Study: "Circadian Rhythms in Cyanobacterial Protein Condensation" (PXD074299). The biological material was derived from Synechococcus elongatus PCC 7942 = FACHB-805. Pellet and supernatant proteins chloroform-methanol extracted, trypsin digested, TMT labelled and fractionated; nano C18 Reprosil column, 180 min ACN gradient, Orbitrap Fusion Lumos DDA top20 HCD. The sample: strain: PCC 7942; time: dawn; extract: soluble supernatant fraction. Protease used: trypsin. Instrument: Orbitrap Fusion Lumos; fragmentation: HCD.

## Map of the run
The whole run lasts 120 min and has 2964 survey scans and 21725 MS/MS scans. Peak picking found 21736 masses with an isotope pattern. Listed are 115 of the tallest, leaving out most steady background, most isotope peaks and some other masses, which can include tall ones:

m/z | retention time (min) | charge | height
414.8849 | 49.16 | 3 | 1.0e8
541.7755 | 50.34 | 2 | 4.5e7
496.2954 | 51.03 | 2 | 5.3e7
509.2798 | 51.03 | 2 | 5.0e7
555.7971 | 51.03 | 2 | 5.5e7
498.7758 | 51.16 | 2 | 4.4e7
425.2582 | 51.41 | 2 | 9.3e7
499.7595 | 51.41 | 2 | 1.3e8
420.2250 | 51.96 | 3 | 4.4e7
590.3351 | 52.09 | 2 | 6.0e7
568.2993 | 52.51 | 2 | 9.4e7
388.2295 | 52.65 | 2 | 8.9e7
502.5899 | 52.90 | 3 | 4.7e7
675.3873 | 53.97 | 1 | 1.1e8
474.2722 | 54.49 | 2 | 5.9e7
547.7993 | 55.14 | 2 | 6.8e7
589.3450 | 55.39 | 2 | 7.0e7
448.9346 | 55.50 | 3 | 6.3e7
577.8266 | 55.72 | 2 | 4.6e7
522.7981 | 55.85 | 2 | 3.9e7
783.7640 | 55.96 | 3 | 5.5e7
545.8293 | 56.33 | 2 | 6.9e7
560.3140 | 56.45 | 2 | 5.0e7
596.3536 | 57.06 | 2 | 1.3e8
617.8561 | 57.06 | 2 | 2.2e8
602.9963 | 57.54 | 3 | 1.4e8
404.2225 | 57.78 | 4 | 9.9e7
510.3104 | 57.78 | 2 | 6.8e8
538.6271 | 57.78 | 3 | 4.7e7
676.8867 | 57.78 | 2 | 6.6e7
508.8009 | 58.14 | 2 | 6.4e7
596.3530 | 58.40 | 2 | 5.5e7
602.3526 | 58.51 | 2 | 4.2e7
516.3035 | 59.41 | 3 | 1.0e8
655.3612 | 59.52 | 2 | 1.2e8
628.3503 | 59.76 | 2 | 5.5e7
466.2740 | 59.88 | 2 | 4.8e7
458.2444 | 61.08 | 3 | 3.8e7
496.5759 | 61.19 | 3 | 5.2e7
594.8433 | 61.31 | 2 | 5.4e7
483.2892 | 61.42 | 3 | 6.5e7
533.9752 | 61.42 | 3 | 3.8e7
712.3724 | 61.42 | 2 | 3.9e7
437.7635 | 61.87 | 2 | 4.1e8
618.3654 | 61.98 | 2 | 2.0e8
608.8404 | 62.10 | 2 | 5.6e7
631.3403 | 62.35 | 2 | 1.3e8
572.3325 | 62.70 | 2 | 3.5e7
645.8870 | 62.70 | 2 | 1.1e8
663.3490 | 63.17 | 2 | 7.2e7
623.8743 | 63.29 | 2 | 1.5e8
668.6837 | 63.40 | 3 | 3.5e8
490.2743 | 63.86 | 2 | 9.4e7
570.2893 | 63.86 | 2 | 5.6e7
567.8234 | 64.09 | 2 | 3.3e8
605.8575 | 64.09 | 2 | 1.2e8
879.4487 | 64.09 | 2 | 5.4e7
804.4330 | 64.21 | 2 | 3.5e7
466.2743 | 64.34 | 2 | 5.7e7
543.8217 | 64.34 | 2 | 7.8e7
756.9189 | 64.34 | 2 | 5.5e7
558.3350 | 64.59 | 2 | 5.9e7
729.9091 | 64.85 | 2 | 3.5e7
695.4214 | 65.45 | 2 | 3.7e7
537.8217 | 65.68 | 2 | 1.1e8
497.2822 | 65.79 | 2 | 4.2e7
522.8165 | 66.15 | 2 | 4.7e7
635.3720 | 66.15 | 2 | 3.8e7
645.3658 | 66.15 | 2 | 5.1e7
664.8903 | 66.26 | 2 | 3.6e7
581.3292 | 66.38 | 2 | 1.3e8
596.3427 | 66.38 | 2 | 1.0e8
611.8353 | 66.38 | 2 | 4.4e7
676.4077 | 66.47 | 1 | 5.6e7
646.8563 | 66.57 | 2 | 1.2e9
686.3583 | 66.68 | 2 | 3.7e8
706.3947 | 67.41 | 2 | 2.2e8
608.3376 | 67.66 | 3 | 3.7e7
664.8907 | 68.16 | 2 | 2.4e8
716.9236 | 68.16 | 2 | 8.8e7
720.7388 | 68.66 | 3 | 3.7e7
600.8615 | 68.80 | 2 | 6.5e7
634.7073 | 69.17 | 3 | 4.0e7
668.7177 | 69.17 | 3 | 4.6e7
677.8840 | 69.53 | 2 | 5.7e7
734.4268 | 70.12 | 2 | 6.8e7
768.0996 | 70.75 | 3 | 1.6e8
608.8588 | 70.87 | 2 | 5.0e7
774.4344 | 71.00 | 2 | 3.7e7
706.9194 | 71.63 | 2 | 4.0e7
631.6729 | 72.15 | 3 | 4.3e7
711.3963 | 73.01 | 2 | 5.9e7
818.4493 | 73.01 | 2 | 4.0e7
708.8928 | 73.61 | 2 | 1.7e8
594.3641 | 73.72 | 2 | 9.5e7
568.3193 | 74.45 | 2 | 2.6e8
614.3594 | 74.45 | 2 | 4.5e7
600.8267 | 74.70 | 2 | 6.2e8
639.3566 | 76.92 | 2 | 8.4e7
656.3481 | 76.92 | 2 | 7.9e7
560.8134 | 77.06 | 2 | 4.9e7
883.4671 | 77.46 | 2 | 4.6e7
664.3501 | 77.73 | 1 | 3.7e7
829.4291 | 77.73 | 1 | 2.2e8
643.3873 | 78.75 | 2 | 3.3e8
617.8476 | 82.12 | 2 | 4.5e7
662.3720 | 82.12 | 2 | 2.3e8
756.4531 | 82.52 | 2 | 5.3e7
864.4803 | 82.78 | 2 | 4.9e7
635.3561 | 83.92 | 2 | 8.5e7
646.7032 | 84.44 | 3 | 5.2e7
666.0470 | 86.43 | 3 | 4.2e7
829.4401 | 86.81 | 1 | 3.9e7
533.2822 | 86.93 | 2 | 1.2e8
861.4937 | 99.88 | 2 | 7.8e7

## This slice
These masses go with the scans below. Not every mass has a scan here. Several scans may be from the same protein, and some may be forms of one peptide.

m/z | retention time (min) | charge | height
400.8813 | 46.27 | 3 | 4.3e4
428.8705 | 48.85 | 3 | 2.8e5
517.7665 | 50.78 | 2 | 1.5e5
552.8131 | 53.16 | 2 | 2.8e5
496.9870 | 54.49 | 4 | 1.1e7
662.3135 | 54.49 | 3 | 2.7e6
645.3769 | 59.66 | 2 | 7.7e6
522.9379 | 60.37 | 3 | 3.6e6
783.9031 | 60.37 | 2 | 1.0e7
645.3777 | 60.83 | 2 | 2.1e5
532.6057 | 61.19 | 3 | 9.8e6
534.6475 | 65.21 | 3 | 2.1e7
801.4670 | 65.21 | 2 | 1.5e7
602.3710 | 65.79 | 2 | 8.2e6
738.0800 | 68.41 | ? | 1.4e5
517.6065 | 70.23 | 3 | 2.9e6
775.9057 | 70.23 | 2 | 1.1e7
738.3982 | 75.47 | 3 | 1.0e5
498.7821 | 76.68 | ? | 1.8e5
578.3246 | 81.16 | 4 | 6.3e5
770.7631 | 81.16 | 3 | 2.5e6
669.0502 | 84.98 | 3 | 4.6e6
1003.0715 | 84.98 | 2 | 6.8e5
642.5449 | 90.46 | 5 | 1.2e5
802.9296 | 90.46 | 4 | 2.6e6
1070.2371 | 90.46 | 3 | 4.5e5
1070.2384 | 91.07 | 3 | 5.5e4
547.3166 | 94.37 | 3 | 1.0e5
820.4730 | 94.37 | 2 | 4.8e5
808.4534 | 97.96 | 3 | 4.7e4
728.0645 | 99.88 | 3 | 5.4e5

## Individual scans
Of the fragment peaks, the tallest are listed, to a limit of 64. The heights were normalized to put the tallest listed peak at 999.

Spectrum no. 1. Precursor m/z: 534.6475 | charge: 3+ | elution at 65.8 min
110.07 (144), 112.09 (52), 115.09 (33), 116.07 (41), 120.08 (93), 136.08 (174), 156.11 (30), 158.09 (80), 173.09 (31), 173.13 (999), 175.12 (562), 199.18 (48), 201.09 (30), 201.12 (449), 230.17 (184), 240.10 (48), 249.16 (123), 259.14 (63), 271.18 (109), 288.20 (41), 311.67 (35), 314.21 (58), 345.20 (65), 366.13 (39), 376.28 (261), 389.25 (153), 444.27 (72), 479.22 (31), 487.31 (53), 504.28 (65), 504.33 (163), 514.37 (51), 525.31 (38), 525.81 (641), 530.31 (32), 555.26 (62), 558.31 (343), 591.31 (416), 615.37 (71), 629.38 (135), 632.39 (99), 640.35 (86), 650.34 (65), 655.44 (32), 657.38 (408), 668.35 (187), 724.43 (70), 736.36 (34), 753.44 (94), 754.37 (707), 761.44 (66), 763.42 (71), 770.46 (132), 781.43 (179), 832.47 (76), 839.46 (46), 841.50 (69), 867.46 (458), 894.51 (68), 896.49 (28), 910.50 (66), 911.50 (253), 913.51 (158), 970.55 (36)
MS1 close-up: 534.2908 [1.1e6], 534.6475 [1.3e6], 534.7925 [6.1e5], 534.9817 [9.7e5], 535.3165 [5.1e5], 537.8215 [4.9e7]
Peptide: (+229.16)-VDNVLAEQQK(+229.16), probability 99%
Marked peaks: 230.17 is intact tag, 376.28 is y1, 444.27 is b2, 487.31 is y2-17, 504.33 is y2, 530.31 is a3, 558.31 is b3, 615.37 is y3-17, 629.38 is a4, 632.39 is y3, 640.35 is b4-17, 657.38 is b4, 753.44 is b5-17, 761.44 is y4, 770.46 is b5, 832.47 is y5, 841.50 is b6, 970.55 is b7

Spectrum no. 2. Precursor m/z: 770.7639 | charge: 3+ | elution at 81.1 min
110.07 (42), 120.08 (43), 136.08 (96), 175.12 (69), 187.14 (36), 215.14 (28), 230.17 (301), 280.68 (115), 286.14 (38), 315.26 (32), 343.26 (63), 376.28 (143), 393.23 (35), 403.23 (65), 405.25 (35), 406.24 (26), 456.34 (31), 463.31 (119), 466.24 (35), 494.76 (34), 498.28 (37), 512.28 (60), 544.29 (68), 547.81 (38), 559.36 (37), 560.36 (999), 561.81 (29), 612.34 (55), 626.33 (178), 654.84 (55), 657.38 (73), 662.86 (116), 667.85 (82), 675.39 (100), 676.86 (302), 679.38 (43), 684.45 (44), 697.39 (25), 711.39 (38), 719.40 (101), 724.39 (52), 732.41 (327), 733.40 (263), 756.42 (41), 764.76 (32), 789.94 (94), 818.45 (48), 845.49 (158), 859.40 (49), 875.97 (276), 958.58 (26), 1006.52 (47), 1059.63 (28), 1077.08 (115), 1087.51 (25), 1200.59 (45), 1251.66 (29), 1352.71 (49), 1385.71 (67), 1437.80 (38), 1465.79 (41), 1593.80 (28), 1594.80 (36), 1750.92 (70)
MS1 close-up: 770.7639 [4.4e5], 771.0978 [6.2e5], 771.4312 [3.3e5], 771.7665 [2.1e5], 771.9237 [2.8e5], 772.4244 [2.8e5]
Peptide: (+229.16)-YFRPTEVETLLGDPSK(+229.16), probability 99%
Marked peaks: 120.08 is F immonium, 136.08 is Y immonium, 187.14 is internal TL-28, 215.14 is internal TL, 230.17 is intact tag, 280.68 is y3^2+, 286.14 is internal LGD, 376.28 is y1, 393.23 is b1, 463.31 is y2, 512.28 is b6^2+, 560.36 is y3, 561.81 is b7^2+, 626.33 is b8^2+, 657.38 is y4-18, 667.85 is b9-18^2+, 675.39 is y4, 676.86 is b9^2+, 679.38 is b3-17, 724.39 is b10-18^2+, 732.41 is y5, 733.40 is b10^2+, 764.76 is p-18^3+, 789.94 is b11^2+, 818.45 is b12^2+, 845.49 is y6, 875.97 is b13^2+, 958.58 is y7, 1006.52 is b6-17, 1059.63 is y8, 1251.66 is b8, 1352.71 is b9, 1437.80 is a10, 1465.79 is b10, 1750.92 is b13

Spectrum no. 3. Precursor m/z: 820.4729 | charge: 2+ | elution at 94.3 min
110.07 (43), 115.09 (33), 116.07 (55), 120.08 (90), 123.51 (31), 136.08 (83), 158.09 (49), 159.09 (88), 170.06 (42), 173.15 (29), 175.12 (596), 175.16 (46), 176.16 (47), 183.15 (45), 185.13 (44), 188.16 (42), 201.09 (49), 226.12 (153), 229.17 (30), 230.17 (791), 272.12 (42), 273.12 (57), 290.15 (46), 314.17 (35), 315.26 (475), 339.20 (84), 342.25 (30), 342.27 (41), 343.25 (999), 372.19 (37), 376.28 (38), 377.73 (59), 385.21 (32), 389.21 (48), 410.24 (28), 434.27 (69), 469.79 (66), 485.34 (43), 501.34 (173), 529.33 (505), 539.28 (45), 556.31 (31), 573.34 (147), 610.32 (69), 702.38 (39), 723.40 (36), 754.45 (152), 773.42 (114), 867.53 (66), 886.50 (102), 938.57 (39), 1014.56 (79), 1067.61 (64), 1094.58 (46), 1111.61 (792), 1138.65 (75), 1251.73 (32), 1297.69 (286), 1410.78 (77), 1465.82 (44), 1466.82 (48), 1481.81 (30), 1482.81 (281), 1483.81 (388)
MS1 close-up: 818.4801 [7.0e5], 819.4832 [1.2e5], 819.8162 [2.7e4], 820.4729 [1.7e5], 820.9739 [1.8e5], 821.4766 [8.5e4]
Peptide: (+229.16)-LWPQIAEAIVDR, probability 99%
Marked peaks: 158.09 is y1-17, 159.09 is W immonium, 175.12 is y1, 185.13 is internal IA, 201.09 is internal AE, 226.12 is internal PQ, 230.17 is intact tag, 272.12 is internal AEA, 273.12 is y2-17, 290.15 is y2, 314.17 is internal IAE, 315.26 is a1, 339.20 is internal PQI, 343.25 is b1, 372.19 is y3-17, 385.21 is internal IAEA, 389.21 is y3, 410.24 is internal PQIA, 501.34 is a2, 529.33 is b2, 539.28 is internal PQIAE, 556.31 is y10^2+, 573.34 is y5, 610.32 is internal PQIAEA, 702.38 is y6, 754.45 is b4, 773.42 is y7, 867.53 is b5, 886.50 is y8, 938.57 is b6, 1014.56 is y9, 1067.61 is b7, 1094.58 is y10-17, 1111.61 is y10, 1138.65 is b8, 1251.73 is b9, 1297.69 is y11, 1465.82 is b11, 1466.82 is b11 13C

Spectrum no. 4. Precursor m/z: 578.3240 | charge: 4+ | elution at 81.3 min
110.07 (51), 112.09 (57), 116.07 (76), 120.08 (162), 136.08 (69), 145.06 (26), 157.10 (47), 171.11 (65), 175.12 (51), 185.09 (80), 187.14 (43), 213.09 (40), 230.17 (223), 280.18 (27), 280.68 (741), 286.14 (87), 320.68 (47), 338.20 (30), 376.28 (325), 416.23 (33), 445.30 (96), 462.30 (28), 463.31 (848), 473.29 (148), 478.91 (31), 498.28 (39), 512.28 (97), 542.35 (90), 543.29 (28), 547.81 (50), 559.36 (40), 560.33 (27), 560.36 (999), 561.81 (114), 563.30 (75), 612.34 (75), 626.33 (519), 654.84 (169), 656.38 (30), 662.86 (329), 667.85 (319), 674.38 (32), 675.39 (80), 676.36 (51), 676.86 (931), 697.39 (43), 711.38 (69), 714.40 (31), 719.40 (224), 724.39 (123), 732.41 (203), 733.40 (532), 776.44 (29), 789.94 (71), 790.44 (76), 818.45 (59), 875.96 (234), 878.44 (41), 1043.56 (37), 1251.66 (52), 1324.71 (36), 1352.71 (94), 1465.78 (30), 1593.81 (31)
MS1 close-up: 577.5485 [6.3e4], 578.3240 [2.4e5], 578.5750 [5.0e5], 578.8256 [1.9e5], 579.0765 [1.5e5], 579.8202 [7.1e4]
The same neutral mass as scan 2, in a different charge state and at about the same time. Recurring here: scan 2's b12^2+, b13^2+, y1, y2, y3, y3^2+, y4 and y5.
Peptide: (+229.16)-YFRPTEVETLLGDPSK(+229.16), probability 99%
Marked peaks: 112.09 is R-17 immonium, 120.08 is F immonium, 136.08 is Y immonium, 157.10 is internal PS-28, 171.11 is internal LG, 185.09 is internal PS, 213.09 is internal DP, 230.17 is intact tag, 280.68 is y3^2+, 286.14 is internal LGD, 338.20 is y4^2+, 376.28 is y1, 445.30 is y2-18, 463.31 is y2, 512.28 is b6^2+, 542.35 is y3-18, 560.36 is y3, 561.81 is b7^2+, 626.33 is b8^2+, 667.85 is b9-18^2+, 675.39 is y4, 676.86 is b9^2+, 714.40 is y5-18, 724.39 is b10-18^2+, 732.41 is y5, 733.40 is b10^2+, 789.94 is b11^2+, 790.44 is b11^2+ 13C, 818.45 is b12^2+, 875.96 is b13^2+, 1251.66 is b8, 1324.71 is a9, 1352.71 is b9, 1465.78 is b10

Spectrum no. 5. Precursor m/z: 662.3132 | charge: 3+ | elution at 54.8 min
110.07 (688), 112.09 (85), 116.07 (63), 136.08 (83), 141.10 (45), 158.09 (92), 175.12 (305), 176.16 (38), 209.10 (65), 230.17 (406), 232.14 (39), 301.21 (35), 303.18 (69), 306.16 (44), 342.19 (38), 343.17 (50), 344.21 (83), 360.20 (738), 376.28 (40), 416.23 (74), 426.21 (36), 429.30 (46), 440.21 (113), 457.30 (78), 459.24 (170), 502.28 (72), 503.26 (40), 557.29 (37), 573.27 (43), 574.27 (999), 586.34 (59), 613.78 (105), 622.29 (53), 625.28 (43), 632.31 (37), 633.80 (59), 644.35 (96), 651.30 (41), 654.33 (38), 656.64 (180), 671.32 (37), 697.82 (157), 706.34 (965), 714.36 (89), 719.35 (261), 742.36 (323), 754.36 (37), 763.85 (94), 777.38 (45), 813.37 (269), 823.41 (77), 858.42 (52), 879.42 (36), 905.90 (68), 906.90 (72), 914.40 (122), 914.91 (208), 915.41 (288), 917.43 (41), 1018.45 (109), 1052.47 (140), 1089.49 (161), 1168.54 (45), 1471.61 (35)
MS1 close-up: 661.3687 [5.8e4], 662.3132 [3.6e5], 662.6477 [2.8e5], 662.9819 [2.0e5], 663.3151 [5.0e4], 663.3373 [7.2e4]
Peptide: (+229.16)-NDDPAHAC(+57.02)RPFDQGR, probability 99%
Marked peaks: 110.07 is H immonium, 112.09 is R-17 immonium, 158.09 is y1-17, 175.12 is y1, 209.10 is internal AH, 230.17 is intact tag, 232.14 is y2, 306.16 is internal PAH, 342.19 is y3-18, 343.17 is y3-17, 344.21 is b1, 360.20 is y3, 440.21 is b6^2+, 459.24 is b2, 574.27 is b3, 613.78 is y10-17^2+, 622.29 is y5, 625.28 is b9-17^2+, 633.80 is b9^2+, 656.64 is p-17^3+, 671.32 is b4, 697.82 is y12-17^2+, 706.34 is y12^2+, 714.36 is a5, 719.35 is y6, 742.36 is b5, 763.85 is y13^2+, 813.37 is b12^2+, 858.42 is y7-17, 879.42 is b6, 1018.45 is y8-17, 1089.49 is y9-17

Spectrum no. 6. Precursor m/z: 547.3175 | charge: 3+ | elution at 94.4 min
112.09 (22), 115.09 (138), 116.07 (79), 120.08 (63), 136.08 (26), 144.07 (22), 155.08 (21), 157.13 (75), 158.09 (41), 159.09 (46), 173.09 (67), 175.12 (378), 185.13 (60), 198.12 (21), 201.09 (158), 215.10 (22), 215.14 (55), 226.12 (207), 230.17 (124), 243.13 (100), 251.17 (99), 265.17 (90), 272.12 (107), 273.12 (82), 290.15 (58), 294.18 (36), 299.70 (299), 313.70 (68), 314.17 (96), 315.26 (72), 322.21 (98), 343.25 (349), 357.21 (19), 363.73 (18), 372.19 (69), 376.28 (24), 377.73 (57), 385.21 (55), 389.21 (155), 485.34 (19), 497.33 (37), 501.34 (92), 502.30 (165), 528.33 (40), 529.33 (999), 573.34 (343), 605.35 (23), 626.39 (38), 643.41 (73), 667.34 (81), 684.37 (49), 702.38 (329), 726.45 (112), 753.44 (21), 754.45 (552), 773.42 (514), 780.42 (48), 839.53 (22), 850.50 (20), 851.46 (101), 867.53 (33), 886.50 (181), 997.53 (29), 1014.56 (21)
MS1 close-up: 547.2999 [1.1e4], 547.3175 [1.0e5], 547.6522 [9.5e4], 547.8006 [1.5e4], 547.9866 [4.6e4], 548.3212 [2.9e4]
Same neutral mass as scan 3, at another charge and at about the same time. Shared peaks include scan 3's y1, y2, y3, y5, y6, y7, y8 and y9.
Peptide: (+229.16)-LWPQIAEAIVDR, probability 99%
Marked peaks: 112.09 is R-17 immonium, 157.13 is internal IA-28, 158.09 is y1-17, 159.09 is W immonium, 173.09 is internal AE-28, 175.12 is y1, 185.13 is internal IA, 198.12 is internal PQ-28, 201.09 is internal AE, 215.10 is internal VD, 226.12 is internal PQ, 230.17 is intact tag, 272.12 is internal AEA, 273.12 is y2-17, 290.15 is y2, 314.17 is internal IAE, 315.26 is a1, 343.25 is b1, 372.19 is y3-17, 385.21 is internal IAEA, 389.21 is y3, 501.34 is a2, 502.30 is y4, 529.33 is b2, 573.34 is y5, 626.39 is b3, 684.37 is y6-18, 702.38 is y6, 726.45 is a4, 754.45 is b4, 773.42 is y7, 839.53 is a5, 850.50 is b5-17, 867.53 is b5, 886.50 is y8, 997.53 is y9-17, 1014.56 is y9

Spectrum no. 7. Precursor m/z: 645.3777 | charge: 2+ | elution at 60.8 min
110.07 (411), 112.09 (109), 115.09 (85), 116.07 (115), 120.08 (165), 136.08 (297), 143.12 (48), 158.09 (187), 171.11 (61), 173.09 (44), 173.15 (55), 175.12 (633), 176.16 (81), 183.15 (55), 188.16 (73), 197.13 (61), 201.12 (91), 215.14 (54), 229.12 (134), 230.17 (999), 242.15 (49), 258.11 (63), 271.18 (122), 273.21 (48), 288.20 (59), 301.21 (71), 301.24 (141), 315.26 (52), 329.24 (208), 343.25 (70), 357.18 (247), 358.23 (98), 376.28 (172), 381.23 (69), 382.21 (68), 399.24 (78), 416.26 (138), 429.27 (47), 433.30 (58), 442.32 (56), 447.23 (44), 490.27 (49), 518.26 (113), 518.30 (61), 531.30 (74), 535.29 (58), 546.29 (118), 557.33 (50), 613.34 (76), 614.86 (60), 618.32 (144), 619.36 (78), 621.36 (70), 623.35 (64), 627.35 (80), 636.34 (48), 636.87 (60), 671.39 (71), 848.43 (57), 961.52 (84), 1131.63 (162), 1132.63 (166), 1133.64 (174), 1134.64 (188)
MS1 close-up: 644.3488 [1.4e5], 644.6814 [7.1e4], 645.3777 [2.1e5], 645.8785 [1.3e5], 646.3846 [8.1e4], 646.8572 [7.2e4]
Peptide: (+229.16)-VLNDNEK(+229.16), probability 90%
Marked peaks: 230.17 is intact tag, 301.24 is a1, 329.24 is b1, 376.28 is y1, 442.32 is b2, 619.36 is y3, 636.87 is p-17^2+, 671.39 is b4, 848.43 is y5, 961.52 is y6

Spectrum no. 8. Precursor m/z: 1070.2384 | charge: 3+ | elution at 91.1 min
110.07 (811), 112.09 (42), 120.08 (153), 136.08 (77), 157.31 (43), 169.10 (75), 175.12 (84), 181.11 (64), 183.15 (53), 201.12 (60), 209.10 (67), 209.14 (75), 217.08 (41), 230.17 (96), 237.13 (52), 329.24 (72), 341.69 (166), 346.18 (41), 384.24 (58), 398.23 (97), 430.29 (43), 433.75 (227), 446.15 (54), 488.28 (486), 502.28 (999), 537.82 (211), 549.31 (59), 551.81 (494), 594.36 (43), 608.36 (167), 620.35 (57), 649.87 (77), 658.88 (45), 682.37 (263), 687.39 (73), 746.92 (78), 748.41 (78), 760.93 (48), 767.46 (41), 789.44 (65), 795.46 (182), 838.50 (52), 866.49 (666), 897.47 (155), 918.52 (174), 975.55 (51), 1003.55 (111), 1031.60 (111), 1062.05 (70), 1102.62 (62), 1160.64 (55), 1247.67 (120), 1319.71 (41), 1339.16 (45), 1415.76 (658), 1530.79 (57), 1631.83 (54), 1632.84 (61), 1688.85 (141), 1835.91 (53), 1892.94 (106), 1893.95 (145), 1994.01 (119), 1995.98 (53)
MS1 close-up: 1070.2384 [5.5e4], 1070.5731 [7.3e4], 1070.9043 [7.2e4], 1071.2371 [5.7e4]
Peptide: (+229.16)-VTHDIAHVITGFGTDPASELGLQAFNLR, probability 99%
Marked peaks: 110.07 is H immonium, 112.09 is R-17 immonium, 120.08 is F immonium, 169.10 is internal PA, 175.12 is y1, 181.11 is internal AH-28, 209.10 is internal AH, 209.14 is internal HV-28, 217.08 is internal TD, 230.17 is intact tag, 237.13 is internal HV, 329.24 is b1, 341.69 is b4^2+, 384.24 is y3-18, 398.23 is b5^2+, 430.29 is b2, 433.75 is b6^2+, 502.28 is b7^2+, 549.31 is y4, 551.81 is b8^2+, 608.36 is b9^2+, 620.35 is y5, 649.87 is b10-18^2+, 658.88 is b10^2+, 682.37 is b4, 687.39 is b11^2+, 748.41 is y6, 760.93 is b12^2+, 767.46 is a5, 789.44 is b13^2+, 795.46 is b5, 838.50 is a6, 866.49 is b6, 897.47 is b15^2+, 918.52 is y8, 975.55 is a7, 1003.55 is b7, 1031.60 is y9, 1102.62 is b8, 1160.64 is y10, 1247.67 is y11, 1415.76 is y13, 1530.79 is y14, 1631.83 is y15, 1632.84 is y15 13C, 1688.85 is y16, 1835.91 is y17, 1892.94 is y18, 1893.95 is y18 13C, 1994.01 is y19

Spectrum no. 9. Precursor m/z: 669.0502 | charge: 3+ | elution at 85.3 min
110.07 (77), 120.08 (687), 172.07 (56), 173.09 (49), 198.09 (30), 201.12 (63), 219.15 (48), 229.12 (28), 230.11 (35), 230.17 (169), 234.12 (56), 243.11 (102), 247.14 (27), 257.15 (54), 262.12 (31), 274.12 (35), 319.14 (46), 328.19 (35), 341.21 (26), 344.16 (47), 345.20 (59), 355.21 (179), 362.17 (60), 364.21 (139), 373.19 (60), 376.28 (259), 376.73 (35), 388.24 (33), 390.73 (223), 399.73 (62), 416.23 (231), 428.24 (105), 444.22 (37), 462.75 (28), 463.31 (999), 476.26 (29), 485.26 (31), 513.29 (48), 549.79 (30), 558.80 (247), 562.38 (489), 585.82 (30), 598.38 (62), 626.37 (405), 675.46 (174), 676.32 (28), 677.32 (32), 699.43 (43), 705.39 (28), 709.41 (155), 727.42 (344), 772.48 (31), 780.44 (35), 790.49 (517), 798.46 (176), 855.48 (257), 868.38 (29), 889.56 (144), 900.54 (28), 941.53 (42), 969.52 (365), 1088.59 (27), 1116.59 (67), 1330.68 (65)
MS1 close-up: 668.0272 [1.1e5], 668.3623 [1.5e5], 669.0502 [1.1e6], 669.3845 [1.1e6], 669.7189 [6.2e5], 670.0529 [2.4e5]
Peptide: (+229.16)-DAPLTAGNFVDLVSK(+229.16), probability 99%
Marked peaks: 120.08 is F immonium, 172.07 is internal GN, 173.09 is internal TA, 201.12 is internal DL-28, 219.15 is internal FV-28, 229.12 is internal DL, 230.11 is internal TAG, 230.17 is intact tag, 234.12 is internal NF-28, 243.11 is internal AGN, 247.14 is internal FV, 262.12 is internal NF, 319.14 is internal GNF, 328.19 is internal VDL, 344.16 is internal TAGN, 345.20 is b1, 362.17 is internal FVD, 376.28 is y1, 388.24 is a2, 416.23 is b2, 463.31 is y2, 513.29 is b3, 562.38 is y3, 598.38 is a4, 626.37 is b4, 675.46 is y4, 699.43 is a5, 709.41 is b5-18, 727.42 is b5, 772.48 is y5-18, 780.44 is b6-18, 790.49 is y5, 798.46 is b6, 855.48 is b7, 889.56 is y6, 941.53 is a8, 969.52 is b8, 1088.59 is a9, 1116.59 is b9, 1330.68 is b11

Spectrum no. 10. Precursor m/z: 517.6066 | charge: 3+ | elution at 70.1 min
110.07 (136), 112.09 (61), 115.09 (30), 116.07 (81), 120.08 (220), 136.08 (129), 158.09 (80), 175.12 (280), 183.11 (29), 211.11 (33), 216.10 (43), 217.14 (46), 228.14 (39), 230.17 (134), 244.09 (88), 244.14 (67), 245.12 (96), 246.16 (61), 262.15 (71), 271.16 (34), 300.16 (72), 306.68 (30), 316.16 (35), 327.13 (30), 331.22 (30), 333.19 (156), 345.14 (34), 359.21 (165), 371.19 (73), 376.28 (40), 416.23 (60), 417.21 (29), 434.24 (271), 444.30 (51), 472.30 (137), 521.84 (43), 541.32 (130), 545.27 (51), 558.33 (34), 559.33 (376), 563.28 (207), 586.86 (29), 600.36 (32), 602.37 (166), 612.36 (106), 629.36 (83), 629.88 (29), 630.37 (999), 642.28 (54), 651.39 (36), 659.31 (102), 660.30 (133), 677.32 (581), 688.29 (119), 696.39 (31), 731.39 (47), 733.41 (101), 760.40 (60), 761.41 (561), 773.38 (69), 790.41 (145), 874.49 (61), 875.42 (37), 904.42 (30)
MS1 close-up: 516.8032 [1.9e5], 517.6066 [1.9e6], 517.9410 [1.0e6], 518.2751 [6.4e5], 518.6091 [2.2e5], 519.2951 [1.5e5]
Peptide: (+229.16)-EISAMINETASR, probability 99%
Marked peaks: 112.09 is R-17 immonium, 158.09 is y1-17, 175.12 is y1, 216.10 is internal NE-28, 228.14 is internal IN, 230.17 is intact tag, 244.09 is internal NE, 244.14 is y2-18, 245.12 is y2-17, 262.15 is y2, 316.16 is y3-17, 327.13 is internal NET-18, 331.22 is a1, 333.19 is y3, 345.14 is internal NET, 359.21 is b1, 416.23 is y4-18, 417.21 is y4-17, 434.24 is y4, 444.30 is a2, 472.30 is b2, 541.32 is b3-18, 545.27 is y5-18, 559.33 is b3, 563.28 is y5, 602.37 is a4, 612.36 is b4-18, 630.37 is b4, 659.31 is y6-18, 660.30 is y6-17, 677.32 is y6, 733.41 is a5, 761.41 is b5, 773.38 is y7-17, 790.41 is y7, 874.49 is b6, 904.42 is y8-17

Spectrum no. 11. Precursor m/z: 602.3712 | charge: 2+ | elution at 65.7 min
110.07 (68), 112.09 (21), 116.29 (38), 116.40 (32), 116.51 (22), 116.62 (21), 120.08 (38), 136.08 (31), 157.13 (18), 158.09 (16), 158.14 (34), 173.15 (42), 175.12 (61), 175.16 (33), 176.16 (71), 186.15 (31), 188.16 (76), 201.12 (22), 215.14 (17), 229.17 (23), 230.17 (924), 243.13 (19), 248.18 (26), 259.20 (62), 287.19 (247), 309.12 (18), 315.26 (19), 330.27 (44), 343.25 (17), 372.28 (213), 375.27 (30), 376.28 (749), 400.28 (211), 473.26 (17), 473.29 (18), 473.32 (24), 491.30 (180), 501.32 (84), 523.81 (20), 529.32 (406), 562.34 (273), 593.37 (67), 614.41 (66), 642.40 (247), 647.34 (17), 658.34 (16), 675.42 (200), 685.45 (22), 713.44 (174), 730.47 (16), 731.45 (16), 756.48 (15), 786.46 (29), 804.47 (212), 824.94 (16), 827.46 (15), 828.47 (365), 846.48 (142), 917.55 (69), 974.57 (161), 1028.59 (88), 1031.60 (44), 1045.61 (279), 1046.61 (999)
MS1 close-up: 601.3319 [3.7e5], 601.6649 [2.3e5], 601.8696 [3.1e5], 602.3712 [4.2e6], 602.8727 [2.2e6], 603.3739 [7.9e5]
Peptide: (+229.16)-GIELADK(+229.16), probability 99%
Marked peaks: 215.14 is internal IE-28, 230.17 is intact tag, 243.13 is internal IE, 259.20 is a1, 287.19 is b1, 372.28 is a2, 376.28 is y1, 400.28 is b2, 473.29 is y2-18, 491.30 is y2, 501.32 is a3, 529.32 is b3, 562.34 is y3, 593.37 is p-18^2+, 614.41 is a4, 642.40 is b4, 675.42 is y4, 685.45 is a5, 713.44 is b5, 786.46 is y5-18, 804.47 is y5, 828.47 is b6, 917.55 is y6

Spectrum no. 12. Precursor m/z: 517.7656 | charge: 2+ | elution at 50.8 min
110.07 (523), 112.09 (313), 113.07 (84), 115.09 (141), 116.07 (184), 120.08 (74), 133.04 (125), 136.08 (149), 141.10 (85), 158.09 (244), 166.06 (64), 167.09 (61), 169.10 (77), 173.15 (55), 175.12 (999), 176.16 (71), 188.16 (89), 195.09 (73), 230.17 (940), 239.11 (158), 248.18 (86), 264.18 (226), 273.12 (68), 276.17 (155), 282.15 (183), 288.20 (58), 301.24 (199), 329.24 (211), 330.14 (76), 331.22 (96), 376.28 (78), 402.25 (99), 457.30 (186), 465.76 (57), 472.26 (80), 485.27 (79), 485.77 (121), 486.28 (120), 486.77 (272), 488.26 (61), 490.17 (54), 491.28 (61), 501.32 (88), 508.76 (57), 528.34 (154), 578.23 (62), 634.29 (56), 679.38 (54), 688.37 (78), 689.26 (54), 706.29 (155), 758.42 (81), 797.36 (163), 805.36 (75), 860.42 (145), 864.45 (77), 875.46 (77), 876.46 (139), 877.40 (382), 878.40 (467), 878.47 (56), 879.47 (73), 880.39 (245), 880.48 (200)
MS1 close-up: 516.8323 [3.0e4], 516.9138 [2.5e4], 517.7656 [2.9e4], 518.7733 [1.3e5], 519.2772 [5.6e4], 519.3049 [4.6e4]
Peptide: (+229.16)-VQAC(+57.02)GDR, probability 99%
Marked peaks: 112.09 is R-17 immonium, 133.04 is C(cam) immonium, 158.09 is y1-17, 175.12 is y1, 230.17 is intact tag, 273.12 is y2-17, 301.24 is a1, 329.24 is b1, 330.14 is y3-17, 457.30 is b2, 490.17 is y4-17, 508.76 is p-18^2+, 528.34 is b3, 578.23 is y5, 688.37 is b4, 689.26 is y6-17, 706.29 is y6, 860.42 is b6

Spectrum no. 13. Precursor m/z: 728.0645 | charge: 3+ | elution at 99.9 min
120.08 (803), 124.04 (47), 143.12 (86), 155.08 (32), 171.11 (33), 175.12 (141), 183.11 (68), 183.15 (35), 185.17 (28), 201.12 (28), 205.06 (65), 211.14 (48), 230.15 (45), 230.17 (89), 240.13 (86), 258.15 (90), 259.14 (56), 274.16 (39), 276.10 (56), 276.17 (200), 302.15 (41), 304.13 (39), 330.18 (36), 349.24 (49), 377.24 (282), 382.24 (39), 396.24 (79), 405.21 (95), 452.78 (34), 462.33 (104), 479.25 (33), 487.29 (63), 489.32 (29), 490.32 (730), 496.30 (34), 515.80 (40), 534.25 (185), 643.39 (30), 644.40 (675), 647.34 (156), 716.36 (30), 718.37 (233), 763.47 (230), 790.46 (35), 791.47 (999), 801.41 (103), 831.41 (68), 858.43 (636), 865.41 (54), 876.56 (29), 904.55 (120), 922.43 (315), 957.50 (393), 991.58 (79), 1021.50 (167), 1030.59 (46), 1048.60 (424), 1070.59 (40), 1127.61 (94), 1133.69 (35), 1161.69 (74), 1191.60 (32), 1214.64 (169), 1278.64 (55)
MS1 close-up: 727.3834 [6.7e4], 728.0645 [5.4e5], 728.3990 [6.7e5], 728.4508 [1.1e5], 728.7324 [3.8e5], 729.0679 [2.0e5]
Peptide: (+229.16)-FIPGFISGIVGM(+15.99)AIEETR, probability 99%
Marked peaks: 120.08 is F immonium, 143.12 is internal GI-28, 155.08 is internal PG, 171.11 is internal GI, 175.12 is y1, 183.11 is internal IS-18, 183.15 is internal IP-28, 201.12 is internal IS, 205.06 is internal GM(+15.99), 211.14 is internal IP, 230.17 is intact tag, 240.13 is internal ISG-18, 258.15 is internal ISG, 259.14 is y2-17, 276.10 is internal GM(+15.99)A, 276.17 is y2, 302.15 is internal PGF, 304.13 is internal VGM(+15.99), 349.24 is a1, 377.24 is b1, 405.21 is y3, 462.33 is a2, 490.32 is b2, 534.25 is y4, 644.40 is b4, 647.34 is y5, 718.37 is y6, 763.47 is a5, 791.47 is b5, 801.41 is y7-64, 858.43 is y8-64, 865.41 is y7, 876.56 is a6, 904.55 is b6, 922.43 is y8, 957.50 is y9-64, 991.58 is b7, 1021.50 is y9, 1030.59 is b8-18, 1048.60 is b8, 1070.59 is y10-64, 1127.61 is y11-64, 1133.69 is a9, 1161.69 is b9, 1191.60 is y11, 1214.64 is y12-64, 1278.64 is y12

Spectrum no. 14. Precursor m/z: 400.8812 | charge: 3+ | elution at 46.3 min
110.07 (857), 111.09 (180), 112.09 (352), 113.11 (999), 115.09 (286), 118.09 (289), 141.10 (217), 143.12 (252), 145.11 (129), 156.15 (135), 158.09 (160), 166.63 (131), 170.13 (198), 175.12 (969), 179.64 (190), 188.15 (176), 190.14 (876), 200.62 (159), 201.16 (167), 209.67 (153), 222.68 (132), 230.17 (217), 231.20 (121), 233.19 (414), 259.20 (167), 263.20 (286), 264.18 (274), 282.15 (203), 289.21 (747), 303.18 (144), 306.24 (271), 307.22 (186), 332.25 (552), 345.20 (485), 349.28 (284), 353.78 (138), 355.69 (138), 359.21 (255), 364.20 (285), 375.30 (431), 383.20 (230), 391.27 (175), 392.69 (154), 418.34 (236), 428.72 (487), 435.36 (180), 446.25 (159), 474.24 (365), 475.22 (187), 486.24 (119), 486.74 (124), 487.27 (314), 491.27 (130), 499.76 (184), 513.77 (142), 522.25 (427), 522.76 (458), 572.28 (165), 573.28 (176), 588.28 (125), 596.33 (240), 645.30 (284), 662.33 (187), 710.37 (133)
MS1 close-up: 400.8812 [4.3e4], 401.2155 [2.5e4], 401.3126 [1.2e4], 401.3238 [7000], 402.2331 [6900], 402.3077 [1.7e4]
Peptide: (+229.16)-DENGRPQR, probability 95%
Marked peaks: 112.09 is R-17 immonium, 158.09 is y1-17, 175.12 is y1, 200.62 is y3^2+, 230.17 is intact tag, 303.18 is y2, 345.20 is b1, 355.69 is y6-17^2+, 364.20 is y6^2+, 383.20 is y3-17, 392.69 is b5-17^2+, 428.72 is y7^2+, 446.25 is a2, 474.24 is b2, 588.28 is b3, 596.33 is y5-17, 645.30 is b4, 710.37 is y6-17

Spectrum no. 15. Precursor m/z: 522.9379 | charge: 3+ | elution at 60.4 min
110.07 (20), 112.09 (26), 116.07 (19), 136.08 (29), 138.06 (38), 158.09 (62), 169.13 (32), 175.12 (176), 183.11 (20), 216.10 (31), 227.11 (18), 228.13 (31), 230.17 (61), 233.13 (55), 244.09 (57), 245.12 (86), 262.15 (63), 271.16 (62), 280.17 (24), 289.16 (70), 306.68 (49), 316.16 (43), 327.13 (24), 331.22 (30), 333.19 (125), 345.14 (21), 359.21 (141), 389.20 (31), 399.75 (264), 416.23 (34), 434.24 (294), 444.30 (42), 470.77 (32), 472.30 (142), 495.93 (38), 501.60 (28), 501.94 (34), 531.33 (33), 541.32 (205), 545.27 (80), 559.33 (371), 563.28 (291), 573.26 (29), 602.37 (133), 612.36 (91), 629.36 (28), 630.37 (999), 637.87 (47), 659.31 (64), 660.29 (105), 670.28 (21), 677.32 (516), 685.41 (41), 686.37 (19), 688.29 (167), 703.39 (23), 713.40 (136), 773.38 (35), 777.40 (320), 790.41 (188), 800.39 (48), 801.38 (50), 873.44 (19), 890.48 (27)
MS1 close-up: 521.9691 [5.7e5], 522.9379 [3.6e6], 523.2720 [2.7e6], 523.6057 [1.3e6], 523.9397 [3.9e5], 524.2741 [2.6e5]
Compared with scan 10, this peptide measures about 15.99 Da heavier. Shared peaks include scan 10's b4, y1, y2, y3, y4, y5, y6 and y7. Moved by the same mass: scan 10's b5 to 777.40, b6 to 890.48.
Peptide: (+229.16)-EISAM(+15.99)INETASR, probability 99%
Marked peaks: 112.09 is R-17 immonium, 158.09 is y1-17, 175.12 is y1, 216.10 is internal NE-28, 228.13 is internal IN, 230.17 is intact tag, 244.09 is internal NE, 245.12 is y2-17, 262.15 is y2, 316.16 is y3-17, 327.13 is internal NET-18, 331.22 is a1, 333.19 is y3, 345.14 is internal NET, 359.21 is b1, 416.23 is y4-18, 434.24 is y4, 444.30 is a2, 472.30 is b2, 501.60 is p-64^3+, 501.94 is p-64^3+ 13C, 531.33 is a3, 541.32 is b3-18, 545.27 is y5-18, 559.33 is b3, 563.28 is y5, 602.37 is a4, 612.36 is b4-18, 630.37 is b4, 659.31 is y6-18, 660.29 is y6-17, 677.32 is y6, 713.40 is b5-64, 773.38 is y7-17, 777.40 is b5, 790.41 is y7, 873.44 is y8-64, 890.48 is b6

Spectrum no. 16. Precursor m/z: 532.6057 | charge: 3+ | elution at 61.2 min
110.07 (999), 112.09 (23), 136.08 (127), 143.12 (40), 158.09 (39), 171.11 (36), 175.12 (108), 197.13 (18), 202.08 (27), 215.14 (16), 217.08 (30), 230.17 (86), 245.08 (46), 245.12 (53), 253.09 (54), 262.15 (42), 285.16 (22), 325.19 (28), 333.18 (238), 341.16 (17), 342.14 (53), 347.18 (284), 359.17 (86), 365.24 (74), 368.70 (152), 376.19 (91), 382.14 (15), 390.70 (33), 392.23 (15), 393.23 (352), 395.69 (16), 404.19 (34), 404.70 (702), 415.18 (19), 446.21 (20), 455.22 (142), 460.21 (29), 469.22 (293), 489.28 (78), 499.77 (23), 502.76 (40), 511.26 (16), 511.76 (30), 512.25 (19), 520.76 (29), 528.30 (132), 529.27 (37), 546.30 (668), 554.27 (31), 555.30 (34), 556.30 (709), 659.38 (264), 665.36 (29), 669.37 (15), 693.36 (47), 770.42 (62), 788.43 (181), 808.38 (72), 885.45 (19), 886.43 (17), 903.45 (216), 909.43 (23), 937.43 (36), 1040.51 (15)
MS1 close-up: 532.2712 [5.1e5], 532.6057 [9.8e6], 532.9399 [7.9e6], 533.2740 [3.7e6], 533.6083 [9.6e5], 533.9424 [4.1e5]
Peptide: (+229.16)-YYHDEIGLNSR, probability 99%
Marked peaks: 110.07 is H immonium, 112.09 is R-17 immonium, 136.08 is Y immonium, 143.12 is internal IG-28, 158.09 is y1-17, 171.11 is internal IG, 175.12 is y1, 202.08 is internal NS, 217.08 is internal DE-28, 230.17 is intact tag, 245.08 is internal DE, 245.12 is y2-17, 253.09 is internal HD, 262.15 is y2, 285.16 is internal GLN, 347.18 is b3^2+, 359.17 is y3-17, 365.24 is a1, 376.19 is y3, 382.14 is internal HDE, 393.23 is b1, 395.69 is b4-18^2+, 404.70 is b4^2+, 415.18 is internal DEIG, 460.21 is b5-18^2+, 469.22 is b5^2+, 489.28 is y4, 512.25 is y9-17^2+, 520.76 is y9^2+, 528.30 is a2, 529.27 is y5-17, 546.30 is y5, 554.27 is b7^2+, 556.30 is b2, 659.38 is y6, 665.36 is a3, 693.36 is b3, 770.42 is y7-18, 788.43 is y7, 808.38 is b4, 885.45 is y8-18, 886.43 is y8-17, 903.45 is y8, 909.43 is a5, 937.43 is b5, 1040.51 is y9

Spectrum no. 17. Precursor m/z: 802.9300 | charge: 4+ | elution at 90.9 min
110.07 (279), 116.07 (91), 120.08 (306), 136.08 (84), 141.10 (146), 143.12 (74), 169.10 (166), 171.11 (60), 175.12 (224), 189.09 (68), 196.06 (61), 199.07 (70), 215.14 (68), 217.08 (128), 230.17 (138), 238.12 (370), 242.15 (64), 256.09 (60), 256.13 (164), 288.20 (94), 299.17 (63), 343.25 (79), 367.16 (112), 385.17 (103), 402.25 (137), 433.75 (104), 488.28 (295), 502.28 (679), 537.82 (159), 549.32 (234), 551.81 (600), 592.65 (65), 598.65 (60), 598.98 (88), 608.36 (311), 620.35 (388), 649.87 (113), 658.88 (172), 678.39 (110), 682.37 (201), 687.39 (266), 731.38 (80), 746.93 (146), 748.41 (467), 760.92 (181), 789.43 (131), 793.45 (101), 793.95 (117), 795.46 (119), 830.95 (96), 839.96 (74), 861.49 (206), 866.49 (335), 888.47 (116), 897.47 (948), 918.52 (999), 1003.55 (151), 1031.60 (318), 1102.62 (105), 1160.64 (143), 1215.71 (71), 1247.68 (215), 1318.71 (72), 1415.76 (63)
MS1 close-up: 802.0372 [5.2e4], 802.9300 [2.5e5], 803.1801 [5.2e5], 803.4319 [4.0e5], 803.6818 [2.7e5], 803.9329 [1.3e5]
Same neutral mass as scan 8, at another charge and at about the same time. Shared peaks include scan 8's y4, y5, y6, y8, y9, y10, y11 and y13.
Peptide: (+229.16)-VTHDIAHVITGFGTDPASELGLQAFNLR, probability 99%
Marked peaks: 110.07 is H immonium, 120.08 is F immonium, 141.10 is internal PA-28, 143.12 is internal LG-28, 169.10 is internal PA, 171.11 is internal LG, 175.12 is y1, 189.09 is internal TD-28, 199.07 is internal TD-18, 215.14 is internal IT, 217.08 is internal TD, 230.17 is intact tag, 238.12 is internal PAS-18, 242.15 is internal LQ, 256.13 is internal PAS, 288.20 is y2, 299.17 is internal GLQ, 385.17 is internal TDPA, 402.25 is y3, 433.75 is b6^2+, 502.28 is b7^2+, 549.32 is y4, 551.81 is b8^2+, 598.65 is b15^3+, 598.98 is b15^3+ 13C, 608.36 is b9^2+, 620.35 is y5, 649.87 is b10-18^2+, 658.88 is b10^2+, 678.39 is b11-18^2+, 682.37 is b4, 687.39 is b11^2+, 731.38 is y6-17, 748.41 is y6, 760.92 is b12^2+, 789.43 is b13^2+, 795.46 is b5, 830.95 is b14-18^2+, 839.96 is b14^2+, 861.49 is y7, 866.49 is b6, 888.47 is b15-18^2+, 897.47 is b15^2+, 918.52 is y8, 1003.55 is b7, 1031.60 is y9, 1102.62 is b8, 1160.64 is y10, 1215.71 is b9, 1247.68 is y11, 1318.71 is y12, 1415.76 is y13

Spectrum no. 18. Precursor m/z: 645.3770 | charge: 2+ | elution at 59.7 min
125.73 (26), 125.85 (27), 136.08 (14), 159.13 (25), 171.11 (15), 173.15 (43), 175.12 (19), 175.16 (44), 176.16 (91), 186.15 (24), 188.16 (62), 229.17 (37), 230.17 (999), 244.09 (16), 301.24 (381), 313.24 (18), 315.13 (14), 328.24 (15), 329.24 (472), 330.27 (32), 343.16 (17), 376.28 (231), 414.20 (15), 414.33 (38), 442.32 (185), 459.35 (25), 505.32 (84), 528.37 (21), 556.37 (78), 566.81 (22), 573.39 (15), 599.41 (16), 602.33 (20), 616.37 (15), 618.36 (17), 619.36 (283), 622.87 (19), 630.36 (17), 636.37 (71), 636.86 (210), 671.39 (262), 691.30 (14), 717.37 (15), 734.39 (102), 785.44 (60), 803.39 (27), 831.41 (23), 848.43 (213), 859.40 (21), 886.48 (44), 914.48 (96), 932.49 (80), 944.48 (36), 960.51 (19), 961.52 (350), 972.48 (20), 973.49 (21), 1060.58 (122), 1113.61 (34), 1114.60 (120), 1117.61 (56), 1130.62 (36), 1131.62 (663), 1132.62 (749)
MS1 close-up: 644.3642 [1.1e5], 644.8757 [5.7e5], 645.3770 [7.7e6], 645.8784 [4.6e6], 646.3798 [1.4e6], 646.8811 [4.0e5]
Same precursor as scan 7. Shared peaks include that scan's b1, b2, b4, y1, y3, y5 and y6.
Peptide: (+229.16)-VLNDNEK(+229.16), probability 99%
Marked peaks: 230.17 is intact tag, 244.09 is internal NE, 301.24 is a1, 329.24 is b1, 343.16 is internal LND, 376.28 is y1, 414.33 is a2, 442.32 is b2, 505.32 is y2, 528.37 is a3, 556.37 is b3, 602.33 is y3-17, 619.36 is y3, 636.37 is p-18^2+, 636.86 is p-17^2+, 671.39 is b4, 717.37 is y4-17, 734.39 is y4, 785.44 is b5, 831.41 is y5-17, 848.43 is y5, 886.48 is a6, 914.48 is b6, 944.48 is y6-17, 961.52 is y6

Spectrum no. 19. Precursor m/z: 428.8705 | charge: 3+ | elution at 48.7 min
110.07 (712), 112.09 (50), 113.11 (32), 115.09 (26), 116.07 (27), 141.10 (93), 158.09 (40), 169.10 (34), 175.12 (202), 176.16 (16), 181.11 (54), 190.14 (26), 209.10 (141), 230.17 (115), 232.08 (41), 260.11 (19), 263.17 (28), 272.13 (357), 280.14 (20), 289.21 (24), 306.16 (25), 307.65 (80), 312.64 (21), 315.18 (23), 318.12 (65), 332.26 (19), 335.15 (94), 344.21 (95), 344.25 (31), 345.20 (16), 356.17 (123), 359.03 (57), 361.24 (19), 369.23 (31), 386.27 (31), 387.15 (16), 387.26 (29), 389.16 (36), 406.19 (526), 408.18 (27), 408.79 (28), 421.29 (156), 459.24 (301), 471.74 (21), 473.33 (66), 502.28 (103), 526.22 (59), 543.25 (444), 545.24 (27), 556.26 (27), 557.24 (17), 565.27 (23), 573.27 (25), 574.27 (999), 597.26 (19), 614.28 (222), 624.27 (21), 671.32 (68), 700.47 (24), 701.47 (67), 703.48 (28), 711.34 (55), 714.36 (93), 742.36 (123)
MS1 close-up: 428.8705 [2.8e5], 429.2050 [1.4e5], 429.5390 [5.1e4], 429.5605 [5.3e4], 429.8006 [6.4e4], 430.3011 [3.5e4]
Against scan 5, the neutral mass is about 700.33 Da lighter. The peaks in common include scan 5's b1, b2, b3, b4, b5 and y1. Moved by the same mass, divided by the ion's charge: that scan's y12^2+ to 356.17 (y6^2+ here).
Peptide: (+229.16)-NDDPAHAC(+57.02)R, probability 99%
Marked peaks: 110.07 is H immonium, 112.09 is R-17 immonium, 141.10 is internal PA-28, 158.09 is y1-17, 169.10 is internal PA, 175.12 is y1, 181.11 is internal AH-28, 209.10 is internal AH, 230.17 is intact tag, 232.08 is internal AC(+57.02), 272.13 is y4^2+, 280.14 is internal AHA, 306.16 is internal PAH, 307.65 is y5^2+, 318.12 is y2-17, 335.15 is y2, 344.21 is b1, 356.17 is y6^2+, 389.16 is y3-17, 406.19 is y3, 459.24 is b2, 526.22 is y4-17, 543.25 is y4, 556.26 is b3-18, 557.24 is b3-17, 574.27 is b3, 597.26 is y5-17, 614.28 is y5, 671.32 is b4, 711.34 is y6, 714.36 is a5, 742.36 is b5

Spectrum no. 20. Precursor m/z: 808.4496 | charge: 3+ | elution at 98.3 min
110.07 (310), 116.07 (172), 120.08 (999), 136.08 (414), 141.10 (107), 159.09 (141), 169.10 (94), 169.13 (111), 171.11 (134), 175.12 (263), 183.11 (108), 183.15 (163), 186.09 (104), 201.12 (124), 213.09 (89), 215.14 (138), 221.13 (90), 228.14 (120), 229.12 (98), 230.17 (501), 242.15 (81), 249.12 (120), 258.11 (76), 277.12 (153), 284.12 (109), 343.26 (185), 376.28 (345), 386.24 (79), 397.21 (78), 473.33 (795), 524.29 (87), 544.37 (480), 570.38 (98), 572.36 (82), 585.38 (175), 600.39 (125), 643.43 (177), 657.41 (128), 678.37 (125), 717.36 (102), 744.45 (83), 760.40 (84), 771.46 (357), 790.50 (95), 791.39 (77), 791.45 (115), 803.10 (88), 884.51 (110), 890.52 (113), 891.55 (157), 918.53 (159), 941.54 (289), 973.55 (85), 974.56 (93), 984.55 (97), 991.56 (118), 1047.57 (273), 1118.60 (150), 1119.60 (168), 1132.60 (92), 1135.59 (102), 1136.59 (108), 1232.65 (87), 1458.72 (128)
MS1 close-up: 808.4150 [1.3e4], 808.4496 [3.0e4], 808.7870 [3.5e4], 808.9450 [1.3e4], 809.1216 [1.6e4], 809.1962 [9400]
Peptide: (+229.16)-LLEWFEANNSVTFVAPK(+229.16), probability 99%
Marked peaks: 120.08 is F immonium, 141.10 is internal AP-28, 159.09 is W immonium, 169.10 is internal AP, 171.11 is internal VA, 183.11 is internal VT-18, 186.09 is internal AN, 201.12 is internal VT, 221.13 is internal TF-28, 230.17 is intact tag, 249.12 is internal TF, 277.12 is internal FE, 343.26 is b1, 376.28 is y1, 473.33 is y2, 544.37 is y3, 585.38 is b3, 643.43 is y4, 771.46 is b4, 790.50 is y5, 891.55 is y6, 918.53 is b5, 1047.57 is b6, 1118.60 is b7, 1119.60 is b7 13C, 1232.65 is b8
Probable co-eluting peptide: (+229.16)-LYGDLVTILAPDAATNWK(+229.16), 3+, precursor 807.13. Ions: 678.37 is b4, 791.45 is b5, 890.52 is b6, 991.56 is b7

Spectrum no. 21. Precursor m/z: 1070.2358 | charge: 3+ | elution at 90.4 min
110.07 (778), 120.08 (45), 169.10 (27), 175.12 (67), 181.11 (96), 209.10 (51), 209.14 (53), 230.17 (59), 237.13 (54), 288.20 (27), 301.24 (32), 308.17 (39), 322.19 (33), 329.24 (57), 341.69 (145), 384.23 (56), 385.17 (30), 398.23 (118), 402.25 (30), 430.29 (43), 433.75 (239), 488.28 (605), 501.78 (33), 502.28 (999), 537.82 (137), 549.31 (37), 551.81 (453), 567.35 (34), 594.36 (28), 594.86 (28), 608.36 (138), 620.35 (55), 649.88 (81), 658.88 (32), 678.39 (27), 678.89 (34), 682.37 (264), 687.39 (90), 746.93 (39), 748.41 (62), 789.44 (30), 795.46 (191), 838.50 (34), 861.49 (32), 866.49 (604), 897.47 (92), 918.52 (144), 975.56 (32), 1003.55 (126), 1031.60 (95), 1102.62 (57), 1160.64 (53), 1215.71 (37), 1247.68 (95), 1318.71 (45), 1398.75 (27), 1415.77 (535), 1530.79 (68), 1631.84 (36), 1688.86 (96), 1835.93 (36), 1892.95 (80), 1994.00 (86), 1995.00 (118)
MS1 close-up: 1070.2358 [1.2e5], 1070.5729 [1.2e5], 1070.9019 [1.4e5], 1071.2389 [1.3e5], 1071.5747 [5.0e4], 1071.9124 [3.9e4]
Same neutral mass as scan 17, at another charge. Shared peaks include that scan's y6, y7, y8, y9, y10, y11, y12 and y13.
Peptide: (+229.16)-VTHDIAHVITGFGTDPASELGLQAFNLR, probability 99%
Marked peaks: 110.07 is H immonium, 120.08 is F immonium, 169.10 is internal PA, 175.12 is y1, 181.11 is internal AH-28, 209.10 is internal AH, 209.14 is internal HV-28, 230.17 is intact tag, 237.13 is internal HV, 288.20 is y2, 301.24 is a1, 308.17 is internal AHV, 322.19 is internal IAH, 329.24 is b1, 341.69 is b4^2+, 384.23 is y3-18, 385.17 is internal TDPA, 398.23 is b5^2+, 402.25 is y3, 430.29 is b2, 433.75 is b6^2+, 502.28 is b7^2+, 549.31 is y4, 551.81 is b8^2+, 567.35 is b3, 608.36 is b9^2+, 620.35 is y5, 649.88 is b10-18^2+, 658.88 is b10^2+, 678.39 is b11-18^2+, 678.89 is b11-18^2+ 13C, 682.37 is b4, 687.39 is b11^2+, 748.41 is y6, 789.44 is b13^2+, 795.46 is b5, 838.50 is a6, 861.49 is y7, 866.49 is b6, 897.47 is b15^2+, 918.52 is y8, 975.56 is a7, 1003.55 is b7, 1031.60 is y9, 1102.62 is b8, 1160.64 is y10, 1215.71 is b9, 1247.68 is y11, 1318.71 is y12, 1398.75 is y13-17, 1415.77 is y13, 1530.79 is y14, 1631.84 is y15, 1688.86 is y16, 1835.93 is y17, 1892.95 is y18, 1994.00 is y19, 1995.00 is y19 13C

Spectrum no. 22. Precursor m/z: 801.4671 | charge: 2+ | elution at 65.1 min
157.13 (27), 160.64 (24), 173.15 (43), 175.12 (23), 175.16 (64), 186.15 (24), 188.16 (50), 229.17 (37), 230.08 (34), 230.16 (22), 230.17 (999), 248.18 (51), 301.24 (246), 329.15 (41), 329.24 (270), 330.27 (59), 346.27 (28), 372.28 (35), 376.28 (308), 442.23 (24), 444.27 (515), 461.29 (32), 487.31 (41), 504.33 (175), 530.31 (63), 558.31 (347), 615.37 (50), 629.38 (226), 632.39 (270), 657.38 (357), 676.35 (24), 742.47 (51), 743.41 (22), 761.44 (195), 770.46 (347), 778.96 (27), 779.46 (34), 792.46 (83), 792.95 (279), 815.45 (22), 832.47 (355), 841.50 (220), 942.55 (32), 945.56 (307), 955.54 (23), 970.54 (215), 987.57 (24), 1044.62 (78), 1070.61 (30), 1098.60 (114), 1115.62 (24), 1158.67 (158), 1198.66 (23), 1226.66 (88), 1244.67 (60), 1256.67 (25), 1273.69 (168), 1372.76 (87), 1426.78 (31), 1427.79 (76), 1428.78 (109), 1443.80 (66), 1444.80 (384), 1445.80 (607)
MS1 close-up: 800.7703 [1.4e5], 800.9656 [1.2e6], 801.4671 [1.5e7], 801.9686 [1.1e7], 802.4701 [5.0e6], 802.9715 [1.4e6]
The same neutral mass as scan 1, at another charge. Shared peaks include that scan's b5, b6, b7, y1, y2, y3, y4 and y5.
Peptide: (+229.16)-VDNVLAEQQK(+229.16), probability 99%
Marked peaks: 230.08 is internal DN, 230.17 is intact tag, 301.24 is a1, 329.15 is internal DNV, 329.24 is b1, 376.28 is y1, 442.23 is internal DNVL, 444.27 is b2, 487.31 is y2-17, 504.33 is y2, 530.31 is a3, 558.31 is b3, 615.37 is y3-17, 629.38 is a4, 632.39 is y3, 657.38 is b4, 742.47 is a5, 761.44 is y4, 770.46 is b5, 792.46 is p-18^2+, 792.95 is p-17^2+, 815.45 is y5-17, 832.47 is y5, 841.50 is b6, 942.55 is a7, 945.56 is y6, 970.54 is b7, 1044.62 is y7, 1070.61 is a8, 1098.60 is b8, 1158.67 is y8, 1198.66 is a9, 1226.66 is b9, 1256.67 is y9-17, 1273.69 is y9

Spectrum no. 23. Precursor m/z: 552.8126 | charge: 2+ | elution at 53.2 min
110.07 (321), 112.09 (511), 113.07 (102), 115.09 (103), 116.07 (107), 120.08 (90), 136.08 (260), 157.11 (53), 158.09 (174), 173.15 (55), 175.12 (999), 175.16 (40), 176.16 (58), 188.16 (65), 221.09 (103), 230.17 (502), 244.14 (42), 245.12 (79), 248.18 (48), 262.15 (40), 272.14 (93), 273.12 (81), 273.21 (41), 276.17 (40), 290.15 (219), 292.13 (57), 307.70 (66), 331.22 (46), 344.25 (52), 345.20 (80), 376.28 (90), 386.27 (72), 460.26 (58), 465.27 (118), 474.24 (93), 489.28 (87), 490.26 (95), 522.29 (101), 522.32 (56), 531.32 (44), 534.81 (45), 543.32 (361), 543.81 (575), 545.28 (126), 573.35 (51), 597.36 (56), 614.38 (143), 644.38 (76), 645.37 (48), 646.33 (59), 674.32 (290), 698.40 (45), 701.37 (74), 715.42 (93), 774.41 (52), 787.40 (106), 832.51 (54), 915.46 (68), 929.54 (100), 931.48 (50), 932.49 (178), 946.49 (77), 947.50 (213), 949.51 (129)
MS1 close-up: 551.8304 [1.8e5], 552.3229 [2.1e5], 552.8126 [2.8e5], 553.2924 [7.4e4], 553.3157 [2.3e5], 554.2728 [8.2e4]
Peptide: (+229.16)-TEIAAQSR, probability 95%
Marked peaks: 112.09 is R-17 immonium, 157.11 is y1-18, 158.09 is y1-17, 175.12 is y1, 230.17 is intact tag, 244.14 is y2-18, 245.12 is y2-17, 262.15 is y2, 331.22 is b1, 460.26 is b2, 543.81 is p-18^2+, 573.35 is b3, 644.38 is b4, 645.37 is y6, 715.42 is b5, 774.41 is y7

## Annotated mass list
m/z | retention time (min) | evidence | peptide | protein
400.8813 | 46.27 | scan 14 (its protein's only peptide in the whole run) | (+229.16)-DENGRPQR | def (rests on one peptide)
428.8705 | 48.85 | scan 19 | (+229.16)-NDDPAHAC(+57.02)R | 3-oxoacyl-[acyl-carrier-protein] synthase 2 (Q31QV0)
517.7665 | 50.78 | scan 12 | (+229.16)-VQAC(+57.02)GDR | Pleiotropic regulatory protein-like (Q31S66)
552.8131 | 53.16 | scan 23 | (+229.16)-TEIAAQSR | Plastoquinone biosynthesis coenzyme/ Coq4 family protein (Q31RI3)
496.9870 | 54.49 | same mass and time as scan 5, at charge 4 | (+229.16)-NDDPAHAC(+57.02)RPFDQGR | 3-oxoacyl-[acyl-carrier-protein] synthase 2 (Q31QV0)
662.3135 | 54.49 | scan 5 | (+229.16)-NDDPAHAC(+57.02)RPFDQGR | 3-oxoacyl-[acyl-carrier-protein] synthase 2 (Q31QV0)
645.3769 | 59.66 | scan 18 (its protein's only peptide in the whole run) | (+229.16)-VLNDNEK(+229.16) | ftsH (rests on one peptide)
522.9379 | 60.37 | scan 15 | (+229.16)-EISAM(+15.99)INETASR | tig
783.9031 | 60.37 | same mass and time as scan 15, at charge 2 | (+229.16)-EISAM(+15.99)INETASR | tig
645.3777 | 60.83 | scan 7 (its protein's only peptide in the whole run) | (+229.16)-VLNDNEK(+229.16) | ftsH (rests on one peptide)
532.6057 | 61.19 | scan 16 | (+229.16)-YYHDEIGLNSR | Pleiotropic regulatory protein-like (Q31S66)
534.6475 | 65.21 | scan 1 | (+229.16)-VDNVLAEQQK(+229.16) | tig
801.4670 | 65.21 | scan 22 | (+229.16)-VDNVLAEQQK(+229.16) | tig
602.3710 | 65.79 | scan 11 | (+229.16)-GIELADK(+229.16) | Plastoquinone biosynthesis coenzyme/ Coq4 family protein (Q31RI3)
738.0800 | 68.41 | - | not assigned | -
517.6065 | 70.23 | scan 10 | (+229.16)-EISAMINETASR | tig
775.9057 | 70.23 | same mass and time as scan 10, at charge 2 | (+229.16)-EISAMINETASR | tig
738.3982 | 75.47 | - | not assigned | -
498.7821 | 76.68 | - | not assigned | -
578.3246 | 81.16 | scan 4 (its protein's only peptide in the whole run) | (+229.16)-YFRPTEVETLLGDPSK(+229.16) | gmd (rests on one peptide)
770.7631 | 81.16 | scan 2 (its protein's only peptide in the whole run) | (+229.16)-YFRPTEVETLLGDPSK(+229.16) | gmd (rests on one peptide)
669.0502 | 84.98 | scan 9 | (+229.16)-DAPLTAGNFVDLVSK(+229.16) | Peptidyl-prolyl cis-trans isomerase (Q31QI4)
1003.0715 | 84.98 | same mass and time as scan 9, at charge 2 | (+229.16)-DAPLTAGNFVDLVSK(+229.16) | Peptidyl-prolyl cis-trans isomerase (Q31QI4)
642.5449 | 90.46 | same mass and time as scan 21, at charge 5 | (+229.16)-VTHDIAHVITGFGTDPASELGLQAFNLR | Plastoquinone biosynthesis coenzyme/ Coq4 family protein (Q31RI3)
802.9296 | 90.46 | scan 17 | (+229.16)-VTHDIAHVITGFGTDPASELGLQAFNLR | Plastoquinone biosynthesis coenzyme/ Coq4 family protein (Q31RI3)
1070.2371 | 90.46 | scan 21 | (+229.16)-VTHDIAHVITGFGTDPASELGLQAFNLR | Plastoquinone biosynthesis coenzyme/ Coq4 family protein (Q31RI3)
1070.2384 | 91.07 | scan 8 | (+229.16)-VTHDIAHVITGFGTDPASELGLQAFNLR | Plastoquinone biosynthesis coenzyme/ Coq4 family protein (Q31RI3)
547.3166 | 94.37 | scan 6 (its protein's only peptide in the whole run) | (+229.16)-LWPQIAEAIVDR | cbiD (rests on one peptide)
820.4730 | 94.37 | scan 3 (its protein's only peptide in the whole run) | (+229.16)-LWPQIAEAIVDR | cbiD (rests on one peptide)
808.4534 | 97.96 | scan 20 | (+229.16)-LLEWFEANNSVTFVAPK(+229.16) | tig
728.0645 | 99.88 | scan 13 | (+229.16)-FIPGFISGIVGM(+15.99)AIEETR | tig

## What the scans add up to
- Scans 1, 10, 13, 15, 20 and 22: 4 peptides of Trigger factor (tig, Q935Z3). These scans cover residues 146-155, 206-223, 321-332 and 421-437 of its 474 residues.
- Scans 5 and 19: 2 peptides of 3-oxoacyl-[acyl-carrier-protein] synthase 2 (Synpcc7942_0537, Q31QV0). These scans cover residues 216-230 of its 417 residues.
- Scans 8, 11, 17, 21 and 23: 3 peptides of Plastoquinone biosynthesis coenzyme/ Coq4 family protein (Synpcc7942_0304, Q31RI3). These scans cover residues 40-47, 119-146 and 181-187 of its 215 residues.
- Scans 12 and 16: 2 peptides of Pleiotropic regulatory protein-like (Synpcc7942_0071, Q31S66). These scans cover residues 229-239 and 299-305 of its 399 residues.